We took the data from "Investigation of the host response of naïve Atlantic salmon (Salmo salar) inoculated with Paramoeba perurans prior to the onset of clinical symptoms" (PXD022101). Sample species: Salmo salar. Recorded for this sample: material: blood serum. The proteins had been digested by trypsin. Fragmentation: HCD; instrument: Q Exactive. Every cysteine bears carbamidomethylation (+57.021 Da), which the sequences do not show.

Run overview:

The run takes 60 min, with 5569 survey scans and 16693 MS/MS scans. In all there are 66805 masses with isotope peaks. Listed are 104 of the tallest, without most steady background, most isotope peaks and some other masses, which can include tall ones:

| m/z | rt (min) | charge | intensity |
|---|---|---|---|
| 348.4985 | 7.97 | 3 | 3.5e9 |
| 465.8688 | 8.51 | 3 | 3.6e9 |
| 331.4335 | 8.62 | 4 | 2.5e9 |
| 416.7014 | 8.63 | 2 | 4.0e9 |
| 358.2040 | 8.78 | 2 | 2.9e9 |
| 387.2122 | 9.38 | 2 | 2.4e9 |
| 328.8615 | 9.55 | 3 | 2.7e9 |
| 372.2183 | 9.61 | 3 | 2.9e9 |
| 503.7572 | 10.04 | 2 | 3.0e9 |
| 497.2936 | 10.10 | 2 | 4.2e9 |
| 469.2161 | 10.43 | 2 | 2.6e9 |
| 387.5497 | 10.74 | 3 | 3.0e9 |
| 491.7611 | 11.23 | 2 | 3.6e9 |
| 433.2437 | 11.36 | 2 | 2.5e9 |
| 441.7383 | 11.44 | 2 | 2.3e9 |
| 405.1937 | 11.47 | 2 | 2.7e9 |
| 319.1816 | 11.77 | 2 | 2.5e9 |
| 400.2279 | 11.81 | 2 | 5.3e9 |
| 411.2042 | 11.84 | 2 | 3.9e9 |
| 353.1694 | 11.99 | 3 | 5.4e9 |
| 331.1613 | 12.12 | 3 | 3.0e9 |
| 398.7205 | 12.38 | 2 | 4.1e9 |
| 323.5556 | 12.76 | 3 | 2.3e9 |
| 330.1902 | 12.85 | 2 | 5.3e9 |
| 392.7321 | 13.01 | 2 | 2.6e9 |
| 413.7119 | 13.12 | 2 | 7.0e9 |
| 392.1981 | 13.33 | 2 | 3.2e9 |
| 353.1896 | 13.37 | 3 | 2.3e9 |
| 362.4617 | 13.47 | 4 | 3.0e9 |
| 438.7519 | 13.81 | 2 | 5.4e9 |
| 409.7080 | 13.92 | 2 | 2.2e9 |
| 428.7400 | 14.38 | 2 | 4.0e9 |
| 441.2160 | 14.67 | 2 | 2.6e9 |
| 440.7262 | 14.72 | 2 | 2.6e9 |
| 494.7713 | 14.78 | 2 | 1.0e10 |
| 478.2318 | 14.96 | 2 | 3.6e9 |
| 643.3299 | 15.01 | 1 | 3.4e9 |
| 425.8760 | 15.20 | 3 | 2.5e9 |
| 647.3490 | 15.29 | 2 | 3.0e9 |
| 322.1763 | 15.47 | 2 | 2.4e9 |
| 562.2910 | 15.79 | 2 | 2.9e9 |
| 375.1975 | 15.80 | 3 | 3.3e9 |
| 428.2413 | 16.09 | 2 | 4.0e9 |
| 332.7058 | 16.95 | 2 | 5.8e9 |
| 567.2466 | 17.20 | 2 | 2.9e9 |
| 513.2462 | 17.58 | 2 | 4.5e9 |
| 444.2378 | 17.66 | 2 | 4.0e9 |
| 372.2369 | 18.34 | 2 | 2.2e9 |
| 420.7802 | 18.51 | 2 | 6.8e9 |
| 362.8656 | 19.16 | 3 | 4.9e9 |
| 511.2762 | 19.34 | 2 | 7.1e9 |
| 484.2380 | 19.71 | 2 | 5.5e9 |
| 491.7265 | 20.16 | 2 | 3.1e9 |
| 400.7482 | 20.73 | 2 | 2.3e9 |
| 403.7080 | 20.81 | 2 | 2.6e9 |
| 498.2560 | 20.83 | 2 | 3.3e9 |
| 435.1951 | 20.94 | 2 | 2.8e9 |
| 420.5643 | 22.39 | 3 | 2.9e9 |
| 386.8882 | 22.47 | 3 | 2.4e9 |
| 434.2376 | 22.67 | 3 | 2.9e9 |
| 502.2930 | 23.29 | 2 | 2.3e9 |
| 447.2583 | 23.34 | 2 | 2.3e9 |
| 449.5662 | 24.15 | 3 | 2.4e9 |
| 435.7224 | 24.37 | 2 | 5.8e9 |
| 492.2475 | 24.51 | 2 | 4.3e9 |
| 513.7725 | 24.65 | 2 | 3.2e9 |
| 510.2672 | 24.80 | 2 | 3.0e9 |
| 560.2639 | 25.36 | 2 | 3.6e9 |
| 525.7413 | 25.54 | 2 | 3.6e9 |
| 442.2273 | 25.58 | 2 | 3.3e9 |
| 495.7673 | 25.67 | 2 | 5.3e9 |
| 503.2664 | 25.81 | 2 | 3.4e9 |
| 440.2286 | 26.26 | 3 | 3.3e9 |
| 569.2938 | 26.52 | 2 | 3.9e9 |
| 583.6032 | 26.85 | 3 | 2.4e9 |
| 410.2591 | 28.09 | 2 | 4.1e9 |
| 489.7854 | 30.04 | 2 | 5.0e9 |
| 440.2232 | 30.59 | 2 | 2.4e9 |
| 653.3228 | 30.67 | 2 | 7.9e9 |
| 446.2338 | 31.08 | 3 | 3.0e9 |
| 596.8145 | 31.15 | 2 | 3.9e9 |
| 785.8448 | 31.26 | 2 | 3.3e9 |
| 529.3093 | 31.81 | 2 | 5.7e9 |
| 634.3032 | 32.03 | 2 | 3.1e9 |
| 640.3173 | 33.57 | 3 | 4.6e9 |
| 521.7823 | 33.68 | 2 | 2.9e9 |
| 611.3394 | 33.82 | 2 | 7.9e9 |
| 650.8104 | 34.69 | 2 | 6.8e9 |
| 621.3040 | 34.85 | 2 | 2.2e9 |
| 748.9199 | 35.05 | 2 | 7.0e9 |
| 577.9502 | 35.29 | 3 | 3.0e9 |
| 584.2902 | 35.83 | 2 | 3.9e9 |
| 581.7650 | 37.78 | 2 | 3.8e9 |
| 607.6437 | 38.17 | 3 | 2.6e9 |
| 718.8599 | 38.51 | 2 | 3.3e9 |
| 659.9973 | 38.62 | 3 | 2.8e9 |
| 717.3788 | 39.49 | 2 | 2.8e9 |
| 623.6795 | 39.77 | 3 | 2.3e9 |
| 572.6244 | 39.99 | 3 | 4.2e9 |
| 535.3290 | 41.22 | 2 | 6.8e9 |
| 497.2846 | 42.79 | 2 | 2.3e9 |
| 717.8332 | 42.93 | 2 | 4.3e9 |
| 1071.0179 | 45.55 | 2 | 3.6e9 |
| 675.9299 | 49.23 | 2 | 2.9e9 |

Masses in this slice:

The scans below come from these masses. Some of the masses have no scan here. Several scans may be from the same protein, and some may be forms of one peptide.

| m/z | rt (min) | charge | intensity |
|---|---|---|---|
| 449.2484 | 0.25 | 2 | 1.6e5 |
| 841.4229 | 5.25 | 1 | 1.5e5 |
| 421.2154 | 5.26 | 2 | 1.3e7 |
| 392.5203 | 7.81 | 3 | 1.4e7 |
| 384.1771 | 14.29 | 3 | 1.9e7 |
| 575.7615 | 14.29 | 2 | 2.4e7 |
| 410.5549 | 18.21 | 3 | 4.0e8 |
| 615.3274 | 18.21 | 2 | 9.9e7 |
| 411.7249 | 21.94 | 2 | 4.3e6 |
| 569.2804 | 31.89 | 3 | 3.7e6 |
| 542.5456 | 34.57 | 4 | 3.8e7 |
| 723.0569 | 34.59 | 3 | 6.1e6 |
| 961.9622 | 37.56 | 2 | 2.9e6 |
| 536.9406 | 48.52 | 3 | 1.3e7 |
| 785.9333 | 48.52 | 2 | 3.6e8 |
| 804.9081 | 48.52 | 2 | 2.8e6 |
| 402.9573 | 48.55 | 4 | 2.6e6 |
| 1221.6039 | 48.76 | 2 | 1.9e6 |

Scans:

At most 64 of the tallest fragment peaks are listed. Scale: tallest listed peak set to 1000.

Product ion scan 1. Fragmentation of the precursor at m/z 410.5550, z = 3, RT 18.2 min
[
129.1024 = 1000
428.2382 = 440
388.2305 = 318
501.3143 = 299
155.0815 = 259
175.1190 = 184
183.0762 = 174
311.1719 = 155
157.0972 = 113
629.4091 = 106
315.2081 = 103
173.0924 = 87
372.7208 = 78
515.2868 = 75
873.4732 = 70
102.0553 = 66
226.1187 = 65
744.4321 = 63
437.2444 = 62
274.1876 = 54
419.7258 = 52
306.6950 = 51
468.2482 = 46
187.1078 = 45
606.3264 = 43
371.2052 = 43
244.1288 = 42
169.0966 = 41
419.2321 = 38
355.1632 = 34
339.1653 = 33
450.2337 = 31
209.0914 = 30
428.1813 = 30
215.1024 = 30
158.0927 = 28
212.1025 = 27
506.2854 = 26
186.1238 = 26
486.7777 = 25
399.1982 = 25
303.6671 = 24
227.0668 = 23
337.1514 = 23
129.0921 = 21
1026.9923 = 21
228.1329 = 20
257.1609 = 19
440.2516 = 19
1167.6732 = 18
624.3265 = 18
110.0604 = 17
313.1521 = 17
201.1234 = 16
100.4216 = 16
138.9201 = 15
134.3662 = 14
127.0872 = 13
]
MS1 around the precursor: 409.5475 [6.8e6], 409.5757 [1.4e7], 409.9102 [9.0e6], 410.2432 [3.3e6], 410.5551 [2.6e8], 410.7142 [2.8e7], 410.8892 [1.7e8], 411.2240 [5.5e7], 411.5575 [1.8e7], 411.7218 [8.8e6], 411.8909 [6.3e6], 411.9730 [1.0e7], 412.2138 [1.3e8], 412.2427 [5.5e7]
Peptide matches:
#1 EAGVEDKINVR: 0.99
Annotated peaks: 102.0553 a1 | 129.1024 internal GV-CO | 157.0972 internal GV | 158.0927 y1-NH3 | 173.0924 a2 | 175.1190 y1 | 183.0762 b2-H2O | 228.1329 internal IN | 244.1288 internal DK | 257.1609 y2-NH3 | 274.1876 y2 | 306.6950 y5-NH3^2 | 315.2081 y5^2 | 339.1653 b4-H2O | 371.2052 y3-NH3 | 372.7208 y6^2 | 388.2305 y3 | 428.2382 y7-H2O^2 | 437.2444 y7^2 | 486.7777 y8^2 | 501.3143 y4 | 506.2854 y9-H2O^2 | 515.2868 y9^2 | 629.4091 y5 | 744.4321 y6 | 873.4732 y7

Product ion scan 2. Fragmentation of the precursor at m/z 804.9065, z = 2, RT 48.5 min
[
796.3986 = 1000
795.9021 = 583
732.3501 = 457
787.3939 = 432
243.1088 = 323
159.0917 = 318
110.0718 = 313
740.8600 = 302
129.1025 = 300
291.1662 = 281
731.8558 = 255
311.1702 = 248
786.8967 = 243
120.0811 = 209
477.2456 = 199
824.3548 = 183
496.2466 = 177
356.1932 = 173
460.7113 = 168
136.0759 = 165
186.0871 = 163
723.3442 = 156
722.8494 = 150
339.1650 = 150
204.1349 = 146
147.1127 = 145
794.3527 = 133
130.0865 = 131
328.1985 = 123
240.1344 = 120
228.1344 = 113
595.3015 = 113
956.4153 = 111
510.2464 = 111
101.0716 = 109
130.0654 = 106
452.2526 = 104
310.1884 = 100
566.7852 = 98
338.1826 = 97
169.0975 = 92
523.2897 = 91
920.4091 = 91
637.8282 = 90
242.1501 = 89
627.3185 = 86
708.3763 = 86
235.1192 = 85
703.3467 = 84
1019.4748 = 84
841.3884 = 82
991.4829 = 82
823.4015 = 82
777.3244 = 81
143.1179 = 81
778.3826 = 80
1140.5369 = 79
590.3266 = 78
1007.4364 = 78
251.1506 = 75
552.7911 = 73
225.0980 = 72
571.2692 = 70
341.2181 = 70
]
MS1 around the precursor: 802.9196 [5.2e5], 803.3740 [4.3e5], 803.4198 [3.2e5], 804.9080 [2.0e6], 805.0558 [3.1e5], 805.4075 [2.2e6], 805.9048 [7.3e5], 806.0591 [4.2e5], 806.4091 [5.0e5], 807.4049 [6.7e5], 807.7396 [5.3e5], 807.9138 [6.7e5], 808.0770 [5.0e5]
Peptide matches:
#1 QGGIIAIDNVLWSGK + a calcium ion in place of two protons (+37.947 Da) (site open): 0.90
Annotated peaks: 101.0716 a1 | 129.1025 y1-H2O | 130.0865 y1-NH3 | 147.1127 y1 | 159.0917 Imm-W | 186.0871 b2 | 204.1349 y2 | 225.0980 b3-H2O | 228.1344 internal GGI | 243.1088 b3 | 291.1662 y3 | 328.1985 a4 | 338.1826 b4-H2O | 339.1650 b4-NH3 | 341.2181 internal GGII | 356.1932 b4 | 452.2526 b5-NH3 | 477.2456 y4 | 523.2897 b6-NH3 | 590.3266 y5 | 627.3185 y11^2 | 795.9021 p-H2O^2 | 796.3986 p-NH3^2 | 920.4091 b9 | 956.4153 y8 | 991.4829 a10 | 1019.4748 b10 | 1140.5369 y10

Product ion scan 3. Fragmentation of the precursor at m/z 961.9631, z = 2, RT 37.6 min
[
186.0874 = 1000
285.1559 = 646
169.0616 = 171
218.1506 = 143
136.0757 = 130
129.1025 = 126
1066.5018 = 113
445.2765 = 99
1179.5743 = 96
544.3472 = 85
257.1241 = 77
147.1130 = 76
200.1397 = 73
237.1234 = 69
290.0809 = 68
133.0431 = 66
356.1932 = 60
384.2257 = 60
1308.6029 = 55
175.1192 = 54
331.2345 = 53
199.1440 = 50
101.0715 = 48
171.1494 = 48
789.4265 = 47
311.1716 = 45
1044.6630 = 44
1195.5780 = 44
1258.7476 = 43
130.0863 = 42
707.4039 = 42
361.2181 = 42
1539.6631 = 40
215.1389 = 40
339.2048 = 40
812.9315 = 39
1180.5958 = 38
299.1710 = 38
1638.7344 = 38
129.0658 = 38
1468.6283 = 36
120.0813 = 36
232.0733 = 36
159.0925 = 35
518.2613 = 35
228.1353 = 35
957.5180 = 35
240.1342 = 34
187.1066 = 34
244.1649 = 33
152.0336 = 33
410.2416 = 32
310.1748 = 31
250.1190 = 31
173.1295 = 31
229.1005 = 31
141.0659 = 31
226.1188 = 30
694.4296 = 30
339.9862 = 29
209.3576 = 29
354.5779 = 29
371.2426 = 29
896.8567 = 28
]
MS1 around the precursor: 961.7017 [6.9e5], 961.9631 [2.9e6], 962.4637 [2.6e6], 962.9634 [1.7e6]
Peptide matches:
#1 GQVVACEIDDEYVNIAK: 0.99
Annotated peaks: 101.0715 Imm-Q | 129.1025 y1-H2O | 130.0863 y1-NH3 | 133.0431 Imm-C(cam) | 136.0757 Imm-Y | 147.1130 y1 | 169.0616 b2-NH3 | 171.1494 internal VV-CO | 186.0874 b2 | 199.1440 internal VV | 200.1397 y2-H2O | 218.1506 y2 | 228.1353 internal QV | 232.0733 internal AC | 285.1559 b3 | 290.0809 internal CE | 299.1710 internal NIA | 331.2345 y3 | 384.2257 b4 | 445.2765 y4 | 544.3472 y5 | 707.4039 y6 | 1066.5018 y9 | 1179.5743 y10

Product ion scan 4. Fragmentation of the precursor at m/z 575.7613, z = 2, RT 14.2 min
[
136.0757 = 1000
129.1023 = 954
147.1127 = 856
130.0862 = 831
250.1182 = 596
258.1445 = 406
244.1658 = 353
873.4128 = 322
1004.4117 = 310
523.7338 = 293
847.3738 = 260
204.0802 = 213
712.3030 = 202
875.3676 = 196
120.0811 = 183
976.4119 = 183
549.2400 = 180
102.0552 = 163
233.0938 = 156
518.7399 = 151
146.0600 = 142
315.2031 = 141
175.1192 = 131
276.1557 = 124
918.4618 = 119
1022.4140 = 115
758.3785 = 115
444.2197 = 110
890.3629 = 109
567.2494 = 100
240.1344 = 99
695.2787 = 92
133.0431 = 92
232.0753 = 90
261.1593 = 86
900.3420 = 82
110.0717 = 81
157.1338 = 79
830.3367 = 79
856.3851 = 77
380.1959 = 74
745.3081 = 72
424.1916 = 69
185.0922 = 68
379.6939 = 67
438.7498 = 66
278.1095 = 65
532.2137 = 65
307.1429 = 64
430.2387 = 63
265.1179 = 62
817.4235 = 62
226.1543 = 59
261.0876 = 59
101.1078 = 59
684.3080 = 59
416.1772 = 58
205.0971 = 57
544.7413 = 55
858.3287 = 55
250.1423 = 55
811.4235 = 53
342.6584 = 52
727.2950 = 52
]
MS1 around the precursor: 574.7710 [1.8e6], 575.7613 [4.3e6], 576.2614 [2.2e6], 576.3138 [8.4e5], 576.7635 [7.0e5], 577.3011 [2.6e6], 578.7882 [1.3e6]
Peptide matches:
#1 NYDRYYEK: 0.99
Annotated peaks: 101.1078 Imm-K | 102.0552 Imm-E | 129.1023 y1-H2O | 130.0862 y1-NH3 | 136.0757 Imm-Y | 147.1127 y1 | 250.1182 a2 | 258.1445 y2-H2O | 261.0876 b2-NH3 | 276.1557 y2 | 278.1095 b2 | 379.6939 y5^2 | 518.7399 y7^2 | 532.2137 b4-NH3 | 549.2400 b4 | 567.2494 p-NH3^2 | 684.3080 a5 | 695.2787 b5-NH3 | 712.3030 b5 | 758.3785 y5 | 847.3738 a6 | 856.3851 y6-NH3 | 873.4128 y6 | 875.3676 b6 | 976.4119 a7 | 1004.4117 b7

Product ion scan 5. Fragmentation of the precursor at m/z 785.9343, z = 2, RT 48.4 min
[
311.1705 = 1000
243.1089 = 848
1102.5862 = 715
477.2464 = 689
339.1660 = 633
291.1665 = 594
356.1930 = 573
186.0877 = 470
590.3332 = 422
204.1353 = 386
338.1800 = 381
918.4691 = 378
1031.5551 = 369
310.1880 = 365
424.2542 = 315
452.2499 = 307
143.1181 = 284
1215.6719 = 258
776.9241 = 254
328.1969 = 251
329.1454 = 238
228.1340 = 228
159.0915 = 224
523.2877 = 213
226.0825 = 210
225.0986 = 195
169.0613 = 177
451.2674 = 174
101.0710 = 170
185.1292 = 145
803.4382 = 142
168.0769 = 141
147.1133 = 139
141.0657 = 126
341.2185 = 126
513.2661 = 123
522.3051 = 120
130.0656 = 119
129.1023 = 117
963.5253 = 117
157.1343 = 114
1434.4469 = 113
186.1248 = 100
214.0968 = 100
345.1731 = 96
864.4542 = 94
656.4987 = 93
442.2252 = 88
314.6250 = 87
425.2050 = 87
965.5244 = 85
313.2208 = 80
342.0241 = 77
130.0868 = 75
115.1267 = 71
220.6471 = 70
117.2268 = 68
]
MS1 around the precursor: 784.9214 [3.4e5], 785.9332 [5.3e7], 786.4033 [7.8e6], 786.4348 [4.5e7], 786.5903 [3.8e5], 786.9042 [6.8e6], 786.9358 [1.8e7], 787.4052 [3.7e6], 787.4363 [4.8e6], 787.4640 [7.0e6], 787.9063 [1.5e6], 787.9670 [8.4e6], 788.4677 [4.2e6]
Relative to scan 2, this peptide measures about 37.94 Da lighter. The peaks in common include scan 2's b2, b3, b4, y1, y2, y3, y4 and y5. Moved by the same mass: scan 2's y8 to 918.4691, y10 to 1102.5862.
Peptide matches:
#1 QGGIIAIDNVLWSGK: 0.99
Annotated peaks: 101.0710 a1 | 129.1023 y1-H2O | 130.0868 y1-NH3 | 147.1133 y1 | 157.1343 internal IA-CO | 159.0915 Imm-W | 168.0769 b2-H2O | 169.0613 b2-NH3 | 185.1292 internal IA | 186.0877 b2 | 186.1248 y2-H2O | 204.1353 y2 | 225.0986 b3-H2O | 226.0825 b3-NH3 | 228.1340 internal GGI | 243.1089 b3 | 291.1665 y3 | 328.1969 a4 | 329.1454 internal DNV | 338.1800 b4-H2O | 339.1660 b4-NH3 | 341.2185 internal GGII | 356.1930 b4 | 451.2674 b5-H2O | 452.2499 b5-NH3 | 477.2464 y4 | 522.3051 b6-H2O | 523.2877 b6-NH3 | 590.3332 y5 | 776.9241 p-H2O^2 | 803.4382 y7 | 864.4542 b9-H2O | 918.4691 y8 | 963.5253 b10-H2O | 1031.5551 y9 | 1102.5862 y10 | 1215.6719 y11

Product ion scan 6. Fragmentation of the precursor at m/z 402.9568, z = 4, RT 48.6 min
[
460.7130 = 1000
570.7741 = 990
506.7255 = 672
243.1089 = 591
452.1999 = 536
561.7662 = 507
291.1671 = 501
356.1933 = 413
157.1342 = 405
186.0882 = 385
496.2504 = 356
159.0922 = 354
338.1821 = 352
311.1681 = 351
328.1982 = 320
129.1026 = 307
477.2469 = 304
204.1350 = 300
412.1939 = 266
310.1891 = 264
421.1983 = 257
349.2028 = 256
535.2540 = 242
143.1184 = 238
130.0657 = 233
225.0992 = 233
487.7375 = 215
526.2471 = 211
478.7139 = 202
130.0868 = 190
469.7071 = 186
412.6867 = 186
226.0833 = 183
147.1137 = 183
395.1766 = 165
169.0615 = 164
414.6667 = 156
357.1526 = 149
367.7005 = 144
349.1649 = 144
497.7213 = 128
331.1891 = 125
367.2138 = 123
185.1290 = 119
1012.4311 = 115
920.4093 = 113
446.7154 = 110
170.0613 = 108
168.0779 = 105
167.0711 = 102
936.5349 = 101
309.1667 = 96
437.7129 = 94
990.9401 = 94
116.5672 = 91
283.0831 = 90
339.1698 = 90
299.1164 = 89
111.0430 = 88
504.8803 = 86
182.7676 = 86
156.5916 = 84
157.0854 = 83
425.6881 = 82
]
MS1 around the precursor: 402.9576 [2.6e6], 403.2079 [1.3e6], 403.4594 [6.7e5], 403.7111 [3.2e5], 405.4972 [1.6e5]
Same neutral mass as scan 2, in a different charge state and at about the same time. Recurring here: that scan's b2, b3, b4, b9, y1, y2, y3 and y4.
Peptide matches:
#1 QGGIIAIDNVLWSGK and a calcium ion in place of two protons (+37.947 Da), position not fixed by the fragments: 0.90
Annotated peaks: 129.1026 y1-H2O | 130.0868 y1-NH3 | 147.1137 y1 | 157.1342 internal IA-CO | 159.0922 Imm-W | 168.0779 b2-H2O | 169.0615 b2-NH3 | 185.1290 internal IA | 186.0882 b2 | 204.1350 y2 | 225.0992 b3-H2O | 226.0833 b3-NH3 | 243.1089 b3 | 291.1671 y3 | 328.1982 a4 | 338.1821 b4-H2O | 339.1698 b4-NH3 | 356.1933 b4 | 469.7071 y8-H2O^2 | 477.2469 y4 | 478.7139 y8^2 | 526.2471 y9-H2O^2 | 535.2540 y9^2 | 561.7662 y10-H2O^2 | 570.7741 y10^2 | 920.4093 b9

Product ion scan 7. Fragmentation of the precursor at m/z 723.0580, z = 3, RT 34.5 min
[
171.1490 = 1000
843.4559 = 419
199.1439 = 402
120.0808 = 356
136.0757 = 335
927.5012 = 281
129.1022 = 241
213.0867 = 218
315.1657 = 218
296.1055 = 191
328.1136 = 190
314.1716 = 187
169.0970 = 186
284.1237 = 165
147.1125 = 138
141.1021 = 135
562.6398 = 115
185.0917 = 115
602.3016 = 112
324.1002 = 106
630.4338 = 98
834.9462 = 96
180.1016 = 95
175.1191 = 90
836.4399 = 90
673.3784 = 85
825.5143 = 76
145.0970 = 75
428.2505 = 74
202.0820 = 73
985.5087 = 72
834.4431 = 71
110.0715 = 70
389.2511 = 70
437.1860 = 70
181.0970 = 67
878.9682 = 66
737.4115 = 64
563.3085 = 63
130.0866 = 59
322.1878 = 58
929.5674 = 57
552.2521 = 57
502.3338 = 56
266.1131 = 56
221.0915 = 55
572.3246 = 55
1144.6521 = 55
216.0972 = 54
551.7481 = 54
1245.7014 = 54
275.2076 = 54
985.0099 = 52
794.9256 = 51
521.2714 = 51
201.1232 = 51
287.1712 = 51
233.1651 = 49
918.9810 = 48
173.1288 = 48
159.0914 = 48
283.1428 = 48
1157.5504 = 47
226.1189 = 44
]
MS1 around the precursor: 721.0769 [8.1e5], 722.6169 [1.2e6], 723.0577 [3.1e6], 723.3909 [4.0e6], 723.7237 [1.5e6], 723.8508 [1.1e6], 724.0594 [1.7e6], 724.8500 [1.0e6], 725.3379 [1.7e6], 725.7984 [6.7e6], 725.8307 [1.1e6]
Peptide matches:
#1 VVDPAPDDLTSQALDKLNKK: 0.99
Annotated peaks: 129.1022 y1-H2O | 130.0866 y1-NH3 | 141.1021 internal PA-CO | 147.1125 y1 | 169.0970 internal PA | 171.1490 a2 | 185.0917 internal DP-CO | 199.1439 b2 | 213.0867 internal DP | 216.0972 internal SQ | 275.2076 y2 | 284.1237 internal DPA | 314.1716 b3 | 328.1136 internal PDD | 389.2511 y3 | 428.2505 internal ALDK | 502.3338 y4 | 630.4338 y5 | 737.4115 y13^2 | 794.9256 y14^2 | 834.4431 y15-H2O^2 | 834.9462 y15-NH3^2 | 843.4559 y15^2 | 878.9682 y16^2 | 918.9810 y17-NH3^2 | 927.5012 y17^2 | 929.5674 y8 | 985.0099 y18^2 | 985.5087 y18^2 13C | 1144.6521 y10 | 1245.7014 y11

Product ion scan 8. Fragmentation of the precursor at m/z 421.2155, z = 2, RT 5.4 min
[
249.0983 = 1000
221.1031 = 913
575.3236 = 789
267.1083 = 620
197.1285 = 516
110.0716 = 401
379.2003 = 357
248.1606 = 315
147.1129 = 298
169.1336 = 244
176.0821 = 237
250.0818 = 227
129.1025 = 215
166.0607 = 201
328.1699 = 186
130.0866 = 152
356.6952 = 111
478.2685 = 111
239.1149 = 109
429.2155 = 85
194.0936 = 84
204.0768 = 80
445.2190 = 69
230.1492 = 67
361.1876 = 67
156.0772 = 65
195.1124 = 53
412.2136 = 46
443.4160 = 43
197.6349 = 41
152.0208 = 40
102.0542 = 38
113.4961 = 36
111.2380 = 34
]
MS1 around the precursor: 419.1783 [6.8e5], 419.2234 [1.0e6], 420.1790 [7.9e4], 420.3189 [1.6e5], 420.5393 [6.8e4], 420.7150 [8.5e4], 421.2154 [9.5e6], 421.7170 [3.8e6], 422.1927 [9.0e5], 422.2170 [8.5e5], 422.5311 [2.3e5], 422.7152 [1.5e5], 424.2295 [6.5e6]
Peptide matches:
#1 EHPVMTK: 0.99
Annotated peaks: 102.0542 a1 | 110.0716 Imm-H | 129.1025 y1-H2O | 130.0866 y1-NH3 | 147.1129 y1 | 169.1336 internal PV-CO | 197.1285 internal PV | 230.1492 y2-H2O | 239.1149 a2 | 248.1606 y2 | 249.0983 b2-H2O | 267.1083 b2 | 328.1699 internal PVM | 356.6952 y6^2 | 361.1876 y3-H2O | 379.2003 y3 | 412.2136 p-H2O^2 | 429.2155 internal PVMT | 445.2190 b4-H2O | 478.2685 y4 | 575.3236 y5

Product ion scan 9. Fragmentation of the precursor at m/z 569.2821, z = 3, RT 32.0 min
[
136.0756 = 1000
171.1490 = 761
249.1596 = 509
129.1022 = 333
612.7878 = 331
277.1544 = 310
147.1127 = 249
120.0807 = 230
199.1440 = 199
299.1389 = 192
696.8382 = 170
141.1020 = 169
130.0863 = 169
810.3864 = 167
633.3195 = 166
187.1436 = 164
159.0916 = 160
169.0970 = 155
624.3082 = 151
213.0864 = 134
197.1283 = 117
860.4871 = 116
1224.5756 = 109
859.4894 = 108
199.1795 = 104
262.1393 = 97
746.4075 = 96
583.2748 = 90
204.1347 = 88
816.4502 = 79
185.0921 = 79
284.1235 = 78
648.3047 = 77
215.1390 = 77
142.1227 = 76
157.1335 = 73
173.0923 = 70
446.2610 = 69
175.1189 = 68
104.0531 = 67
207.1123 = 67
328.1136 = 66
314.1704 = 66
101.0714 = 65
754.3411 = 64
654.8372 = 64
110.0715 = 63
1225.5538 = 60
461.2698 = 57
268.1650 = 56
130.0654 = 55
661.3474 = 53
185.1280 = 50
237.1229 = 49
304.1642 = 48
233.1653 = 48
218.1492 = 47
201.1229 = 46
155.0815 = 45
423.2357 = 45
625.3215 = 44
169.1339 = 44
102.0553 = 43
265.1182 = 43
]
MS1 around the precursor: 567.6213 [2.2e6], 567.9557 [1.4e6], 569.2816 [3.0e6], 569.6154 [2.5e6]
Compared with scan 7, this peptide measures about 461.33 Da lighter. Shared peaks include that scan's b2, b3 and y1. Moved by the same mass, divided by the ion's charge: scan 7's y15^2 to 612.7878 (y11^2 here), y16^2 to 648.3047 (y12^2 here), y17^2 to 696.8382 (y13^2 here), y18^2 to 754.3411 (y14^2 here).
Peptide matches:
#1 VVDPAPDDLTSQALDK, carrying a sodium ion in place of a proton (+21.982 Da) at an undetermined site: 0.90
Annotated peaks: 101.0714 Imm-Q | 129.1022 y1-H2O | 130.0863 y1-NH3 | 147.1127 y1 | 171.1490 a2 | 199.1440 b2 | 262.1393 y2 | 284.1235 internal DPA | 314.1704 b3 | 446.2610 y4 | 612.7878 y11^2 | 648.3047 y12^2 | 661.3474 y6 | 696.8382 y13^2 | 754.3411 y14^2 | 1224.5756 y11

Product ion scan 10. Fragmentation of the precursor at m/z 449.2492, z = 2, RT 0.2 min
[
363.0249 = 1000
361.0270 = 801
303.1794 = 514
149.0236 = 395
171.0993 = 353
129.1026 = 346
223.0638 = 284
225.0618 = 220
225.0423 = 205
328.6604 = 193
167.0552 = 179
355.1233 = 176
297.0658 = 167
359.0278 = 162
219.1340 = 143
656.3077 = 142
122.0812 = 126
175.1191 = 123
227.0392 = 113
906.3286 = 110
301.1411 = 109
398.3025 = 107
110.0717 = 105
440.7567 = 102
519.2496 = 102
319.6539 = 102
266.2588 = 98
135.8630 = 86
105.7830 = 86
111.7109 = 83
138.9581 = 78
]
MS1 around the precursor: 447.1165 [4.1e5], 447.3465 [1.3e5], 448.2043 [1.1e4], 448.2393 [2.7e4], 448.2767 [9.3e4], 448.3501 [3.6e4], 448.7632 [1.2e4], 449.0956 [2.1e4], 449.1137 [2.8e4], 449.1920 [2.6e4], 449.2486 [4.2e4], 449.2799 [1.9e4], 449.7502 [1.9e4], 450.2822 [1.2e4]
Peptide matches:
#1 KLHTDQR: 0.95
Annotated peaks: 110.0717 Imm-H | 175.1191 y1 | 303.1794 y2 | 319.6539 y5-H2O^2 | 328.6604 y5^2 | 519.2496 y4 | 656.3077 y5

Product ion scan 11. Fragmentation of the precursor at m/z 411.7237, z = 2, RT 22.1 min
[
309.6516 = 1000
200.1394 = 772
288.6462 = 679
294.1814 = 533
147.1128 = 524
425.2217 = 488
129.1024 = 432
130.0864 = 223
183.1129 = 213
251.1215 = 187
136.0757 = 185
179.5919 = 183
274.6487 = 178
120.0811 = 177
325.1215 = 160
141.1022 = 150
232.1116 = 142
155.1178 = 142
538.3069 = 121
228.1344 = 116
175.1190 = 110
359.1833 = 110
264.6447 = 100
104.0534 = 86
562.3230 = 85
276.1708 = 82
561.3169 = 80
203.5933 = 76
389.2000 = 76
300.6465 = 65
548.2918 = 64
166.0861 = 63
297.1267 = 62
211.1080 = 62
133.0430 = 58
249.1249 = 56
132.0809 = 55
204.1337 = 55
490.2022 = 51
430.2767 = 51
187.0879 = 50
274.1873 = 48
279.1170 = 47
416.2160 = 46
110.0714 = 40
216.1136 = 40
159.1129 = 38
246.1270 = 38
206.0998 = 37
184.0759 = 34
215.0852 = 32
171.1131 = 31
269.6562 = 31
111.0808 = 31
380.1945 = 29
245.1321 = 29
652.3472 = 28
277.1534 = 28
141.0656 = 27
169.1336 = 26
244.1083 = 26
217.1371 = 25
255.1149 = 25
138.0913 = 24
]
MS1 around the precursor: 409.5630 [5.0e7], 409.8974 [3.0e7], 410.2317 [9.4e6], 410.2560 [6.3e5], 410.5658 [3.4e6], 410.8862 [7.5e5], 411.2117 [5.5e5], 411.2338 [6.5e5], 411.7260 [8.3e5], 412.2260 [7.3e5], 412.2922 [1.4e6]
Peptide matches: unidentified

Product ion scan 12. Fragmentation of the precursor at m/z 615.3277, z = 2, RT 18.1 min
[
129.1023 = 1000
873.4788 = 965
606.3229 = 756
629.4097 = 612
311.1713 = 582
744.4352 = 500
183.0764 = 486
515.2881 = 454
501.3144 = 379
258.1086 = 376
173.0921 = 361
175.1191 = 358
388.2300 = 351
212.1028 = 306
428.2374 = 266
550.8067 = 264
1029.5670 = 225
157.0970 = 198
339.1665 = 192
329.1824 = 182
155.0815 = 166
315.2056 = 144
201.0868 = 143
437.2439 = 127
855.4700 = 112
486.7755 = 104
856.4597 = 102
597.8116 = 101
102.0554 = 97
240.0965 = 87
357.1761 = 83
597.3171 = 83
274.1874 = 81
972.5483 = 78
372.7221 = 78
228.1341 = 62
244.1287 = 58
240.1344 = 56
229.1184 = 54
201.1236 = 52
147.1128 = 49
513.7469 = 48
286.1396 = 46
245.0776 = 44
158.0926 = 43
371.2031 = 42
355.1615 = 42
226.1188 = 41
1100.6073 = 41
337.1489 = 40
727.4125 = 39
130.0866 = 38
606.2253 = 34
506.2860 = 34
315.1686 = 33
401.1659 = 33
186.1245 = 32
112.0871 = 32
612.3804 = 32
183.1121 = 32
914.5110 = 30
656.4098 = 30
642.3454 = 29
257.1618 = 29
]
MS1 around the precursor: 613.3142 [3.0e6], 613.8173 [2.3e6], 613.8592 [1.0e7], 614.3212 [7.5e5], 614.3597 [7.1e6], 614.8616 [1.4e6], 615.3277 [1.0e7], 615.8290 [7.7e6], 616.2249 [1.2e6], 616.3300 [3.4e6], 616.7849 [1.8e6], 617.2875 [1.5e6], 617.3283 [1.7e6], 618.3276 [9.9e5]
Same neutral mass as scan 1, in a different charge state and at about the same time. The peaks in common include scan 1's y5, y5^2, y6, y6^2, y7, y7^2, y8^2 and y9^2.
Peptide matches:
#1 EAGVEDKINVR: 0.99
Annotated peaks: 102.0554 a1 | 112.0871 Imm-R-NH3 | 129.1023 internal GV-CO | 157.0970 internal GV | 158.0926 y1-NH3 | 173.0921 a2 | 175.1191 y1 | 183.0764 b2-H2O | 201.0868 b2 | 201.1236 internal VE-CO | 228.1341 internal IN | 229.1184 internal VE | 240.0965 b3-H2O | 244.1287 internal DK | 245.0776 internal ED | 257.1618 y2-NH3 | 258.1086 b3 | 274.1874 y2 | 286.1396 internal GVE | 315.2056 y5^2 | 329.1824 a4 | 339.1665 b4-H2O | 357.1761 b4 | 371.2031 y3-NH3 | 372.7221 y6^2 | 388.2300 y3 | 401.1659 internal GVED | 428.2374 y7-H2O^2 | 437.2439 y7^2 | 486.7755 y8^2 | 501.3144 y4 | 506.2860 y9-H2O^2 | 515.2881 y9^2 | 550.8067 y10^2 | 606.3229 p-H2O^2 | 612.3804 y5-NH3 | 629.4097 y5 | 727.4125 y6-NH3 | 744.4352 y6 | 855.4700 y7-H2O | 856.4597 y7-NH3 | 873.4788 y7 | 972.5483 y8 | 1029.5670 y9 | 1100.6073 y10

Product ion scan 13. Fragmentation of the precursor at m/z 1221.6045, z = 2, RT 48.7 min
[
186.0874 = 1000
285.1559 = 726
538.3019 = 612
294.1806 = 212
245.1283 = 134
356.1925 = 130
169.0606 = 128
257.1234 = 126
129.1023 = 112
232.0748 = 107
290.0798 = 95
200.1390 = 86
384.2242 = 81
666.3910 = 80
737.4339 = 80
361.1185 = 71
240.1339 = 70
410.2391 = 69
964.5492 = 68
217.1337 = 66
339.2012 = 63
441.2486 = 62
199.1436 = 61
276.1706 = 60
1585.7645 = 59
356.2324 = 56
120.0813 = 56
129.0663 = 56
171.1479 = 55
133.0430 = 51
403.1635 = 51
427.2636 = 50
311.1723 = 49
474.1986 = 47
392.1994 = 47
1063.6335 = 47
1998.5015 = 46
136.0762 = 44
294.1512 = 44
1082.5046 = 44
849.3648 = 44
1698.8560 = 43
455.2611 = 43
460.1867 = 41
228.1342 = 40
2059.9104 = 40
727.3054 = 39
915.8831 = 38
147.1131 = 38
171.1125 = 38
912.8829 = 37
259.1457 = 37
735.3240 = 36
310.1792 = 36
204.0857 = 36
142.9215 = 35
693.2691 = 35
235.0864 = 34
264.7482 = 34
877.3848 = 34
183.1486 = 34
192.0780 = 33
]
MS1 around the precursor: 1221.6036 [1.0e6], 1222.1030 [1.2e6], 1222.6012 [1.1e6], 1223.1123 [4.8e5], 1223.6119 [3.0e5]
Compared with scan 3, the neutral mass is about 519.28 Da heavier. The peaks in common include that scan's b2, b3, b4 and y1. Moved by the same mass: scan 3's y2 to 737.4339 (y6 here), y5 to 1063.6335 (y9 here), y10 to 1698.8560 (y14 here).
Peptide matches:
#1 GQVVACEIDDEYVNIAKPFFK: 0.99
Annotated peaks: 120.0813 Imm-F | 129.1023 y1-H2O | 133.0430 Imm-C(cam) | 136.0762 Imm-Y | 147.1131 y1 | 169.0606 b2-NH3 | 171.1125 internal VA | 171.1479 internal VV-CO | 186.0874 b2 | 199.1436 internal VV | 200.1390 internal AK | 217.1337 internal PF-CO | 228.1342 internal QV | 232.0748 internal AC | 245.1283 internal PF | 276.1706 y2-H2O | 285.1559 b3 | 290.0798 internal CE | 294.1806 y2 | 361.1185 internal ACE | 384.2242 b4 | 392.1994 internal PFF | 403.1635 internal CEI | 427.2636 a5 | 441.2486 y3 | 455.2611 b5 | 460.1867 internal VACE | 474.1986 internal ACEI | 538.3019 y4 | 666.3910 y5 | 727.3054 b7-NH3 | 737.4339 y6 | 1063.6335 y9 | 1698.8560 y14

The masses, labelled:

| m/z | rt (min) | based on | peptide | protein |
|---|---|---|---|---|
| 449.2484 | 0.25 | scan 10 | KLHTDQR | Catechol O-methyltransferase domain-containing protein 1-like (A0A1S3N5N5) |
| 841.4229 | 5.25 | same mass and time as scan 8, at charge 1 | EHPVMTK | Catechol O-methyltransferase domain-containing protein 1-like (A0A1S3N5N5) |
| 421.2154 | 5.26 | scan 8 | EHPVMTK | Catechol O-methyltransferase domain-containing protein 1-like (A0A1S3N5N5) |
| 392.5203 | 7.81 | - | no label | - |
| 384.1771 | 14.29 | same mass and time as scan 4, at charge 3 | NYDRYYEK | Catechol O-methyltransferase domain-containing protein 1-like (A0A1S3N5N5) |
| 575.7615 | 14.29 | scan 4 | NYDRYYEK | Catechol O-methyltransferase domain-containing protein 1-like (A0A1S3N5N5) |
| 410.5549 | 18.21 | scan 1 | EAGVEDKINVR | Catechol O-methyltransferase domain-containing protein 1-like (A0A1S3N5N5) |
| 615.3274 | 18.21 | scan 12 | EAGVEDKINVR | Catechol O-methyltransferase domain-containing protein 1-like (A0A1S3N5N5) |
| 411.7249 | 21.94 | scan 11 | no label | - |
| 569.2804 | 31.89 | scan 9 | VVDPAPDDLTSQALDK, carrying a sodium ion in place of a proton (+21.982 Da) at an undetermined site | Catechol O-methyltransferase domain-containing protein 1-like (A0A1S3N5N5) |
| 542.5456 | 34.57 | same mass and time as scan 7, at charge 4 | VVDPAPDDLTSQALDKLNKK | Catechol O-methyltransferase domain-containing protein 1-like (A0A1S3N5N5) |
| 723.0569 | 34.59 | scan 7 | VVDPAPDDLTSQALDKLNKK | Catechol O-methyltransferase domain-containing protein 1-like (A0A1S3N5N5) |
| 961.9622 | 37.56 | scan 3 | GQVVACEIDDEYVNIAK | Catechol O-methyltransferase domain-containing protein 1-like (A0A1S3N5N5) |
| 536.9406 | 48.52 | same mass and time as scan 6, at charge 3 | QGGIIAIDNVLWSGK, carrying a calcium ion in place of two protons (+37.947 Da) at an undetermined site | Catechol O-methyltransferase domain-containing protein 1-like (A0A1S3N5N5) |
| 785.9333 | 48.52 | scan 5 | QGGIIAIDNVLWSGK | Catechol O-methyltransferase domain-containing protein 1-like (A0A1S3N5N5) |
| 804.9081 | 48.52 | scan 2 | QGGIIAIDNVLWSGK and a calcium ion in place of two protons (+37.947 Da), position not fixed by the fragments | Catechol O-methyltransferase domain-containing protein 1-like (A0A1S3N5N5) |
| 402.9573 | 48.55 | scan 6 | QGGIIAIDNVLWSGK + a calcium ion in place of two protons (+37.947 Da) (site open) | Catechol O-methyltransferase domain-containing protein 1-like (A0A1S3N5N5) |
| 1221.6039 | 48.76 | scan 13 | GQVVACEIDDEYVNIAKPFFK | Catechol O-methyltransferase domain-containing protein 1-like (A0A1S3N5N5) |

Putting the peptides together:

- Scans 1, 2, 3, 4, 5, 6, 7, 8, 9, 10, 12 and 13: 9 peptides of Catechol O-methyltransferase domain-containing protein 1-like (LOC106577229, A0A1S3N5N5). These scans cover residues 50-56, 113-144, 175-182 and 189-229 of its 247 residues.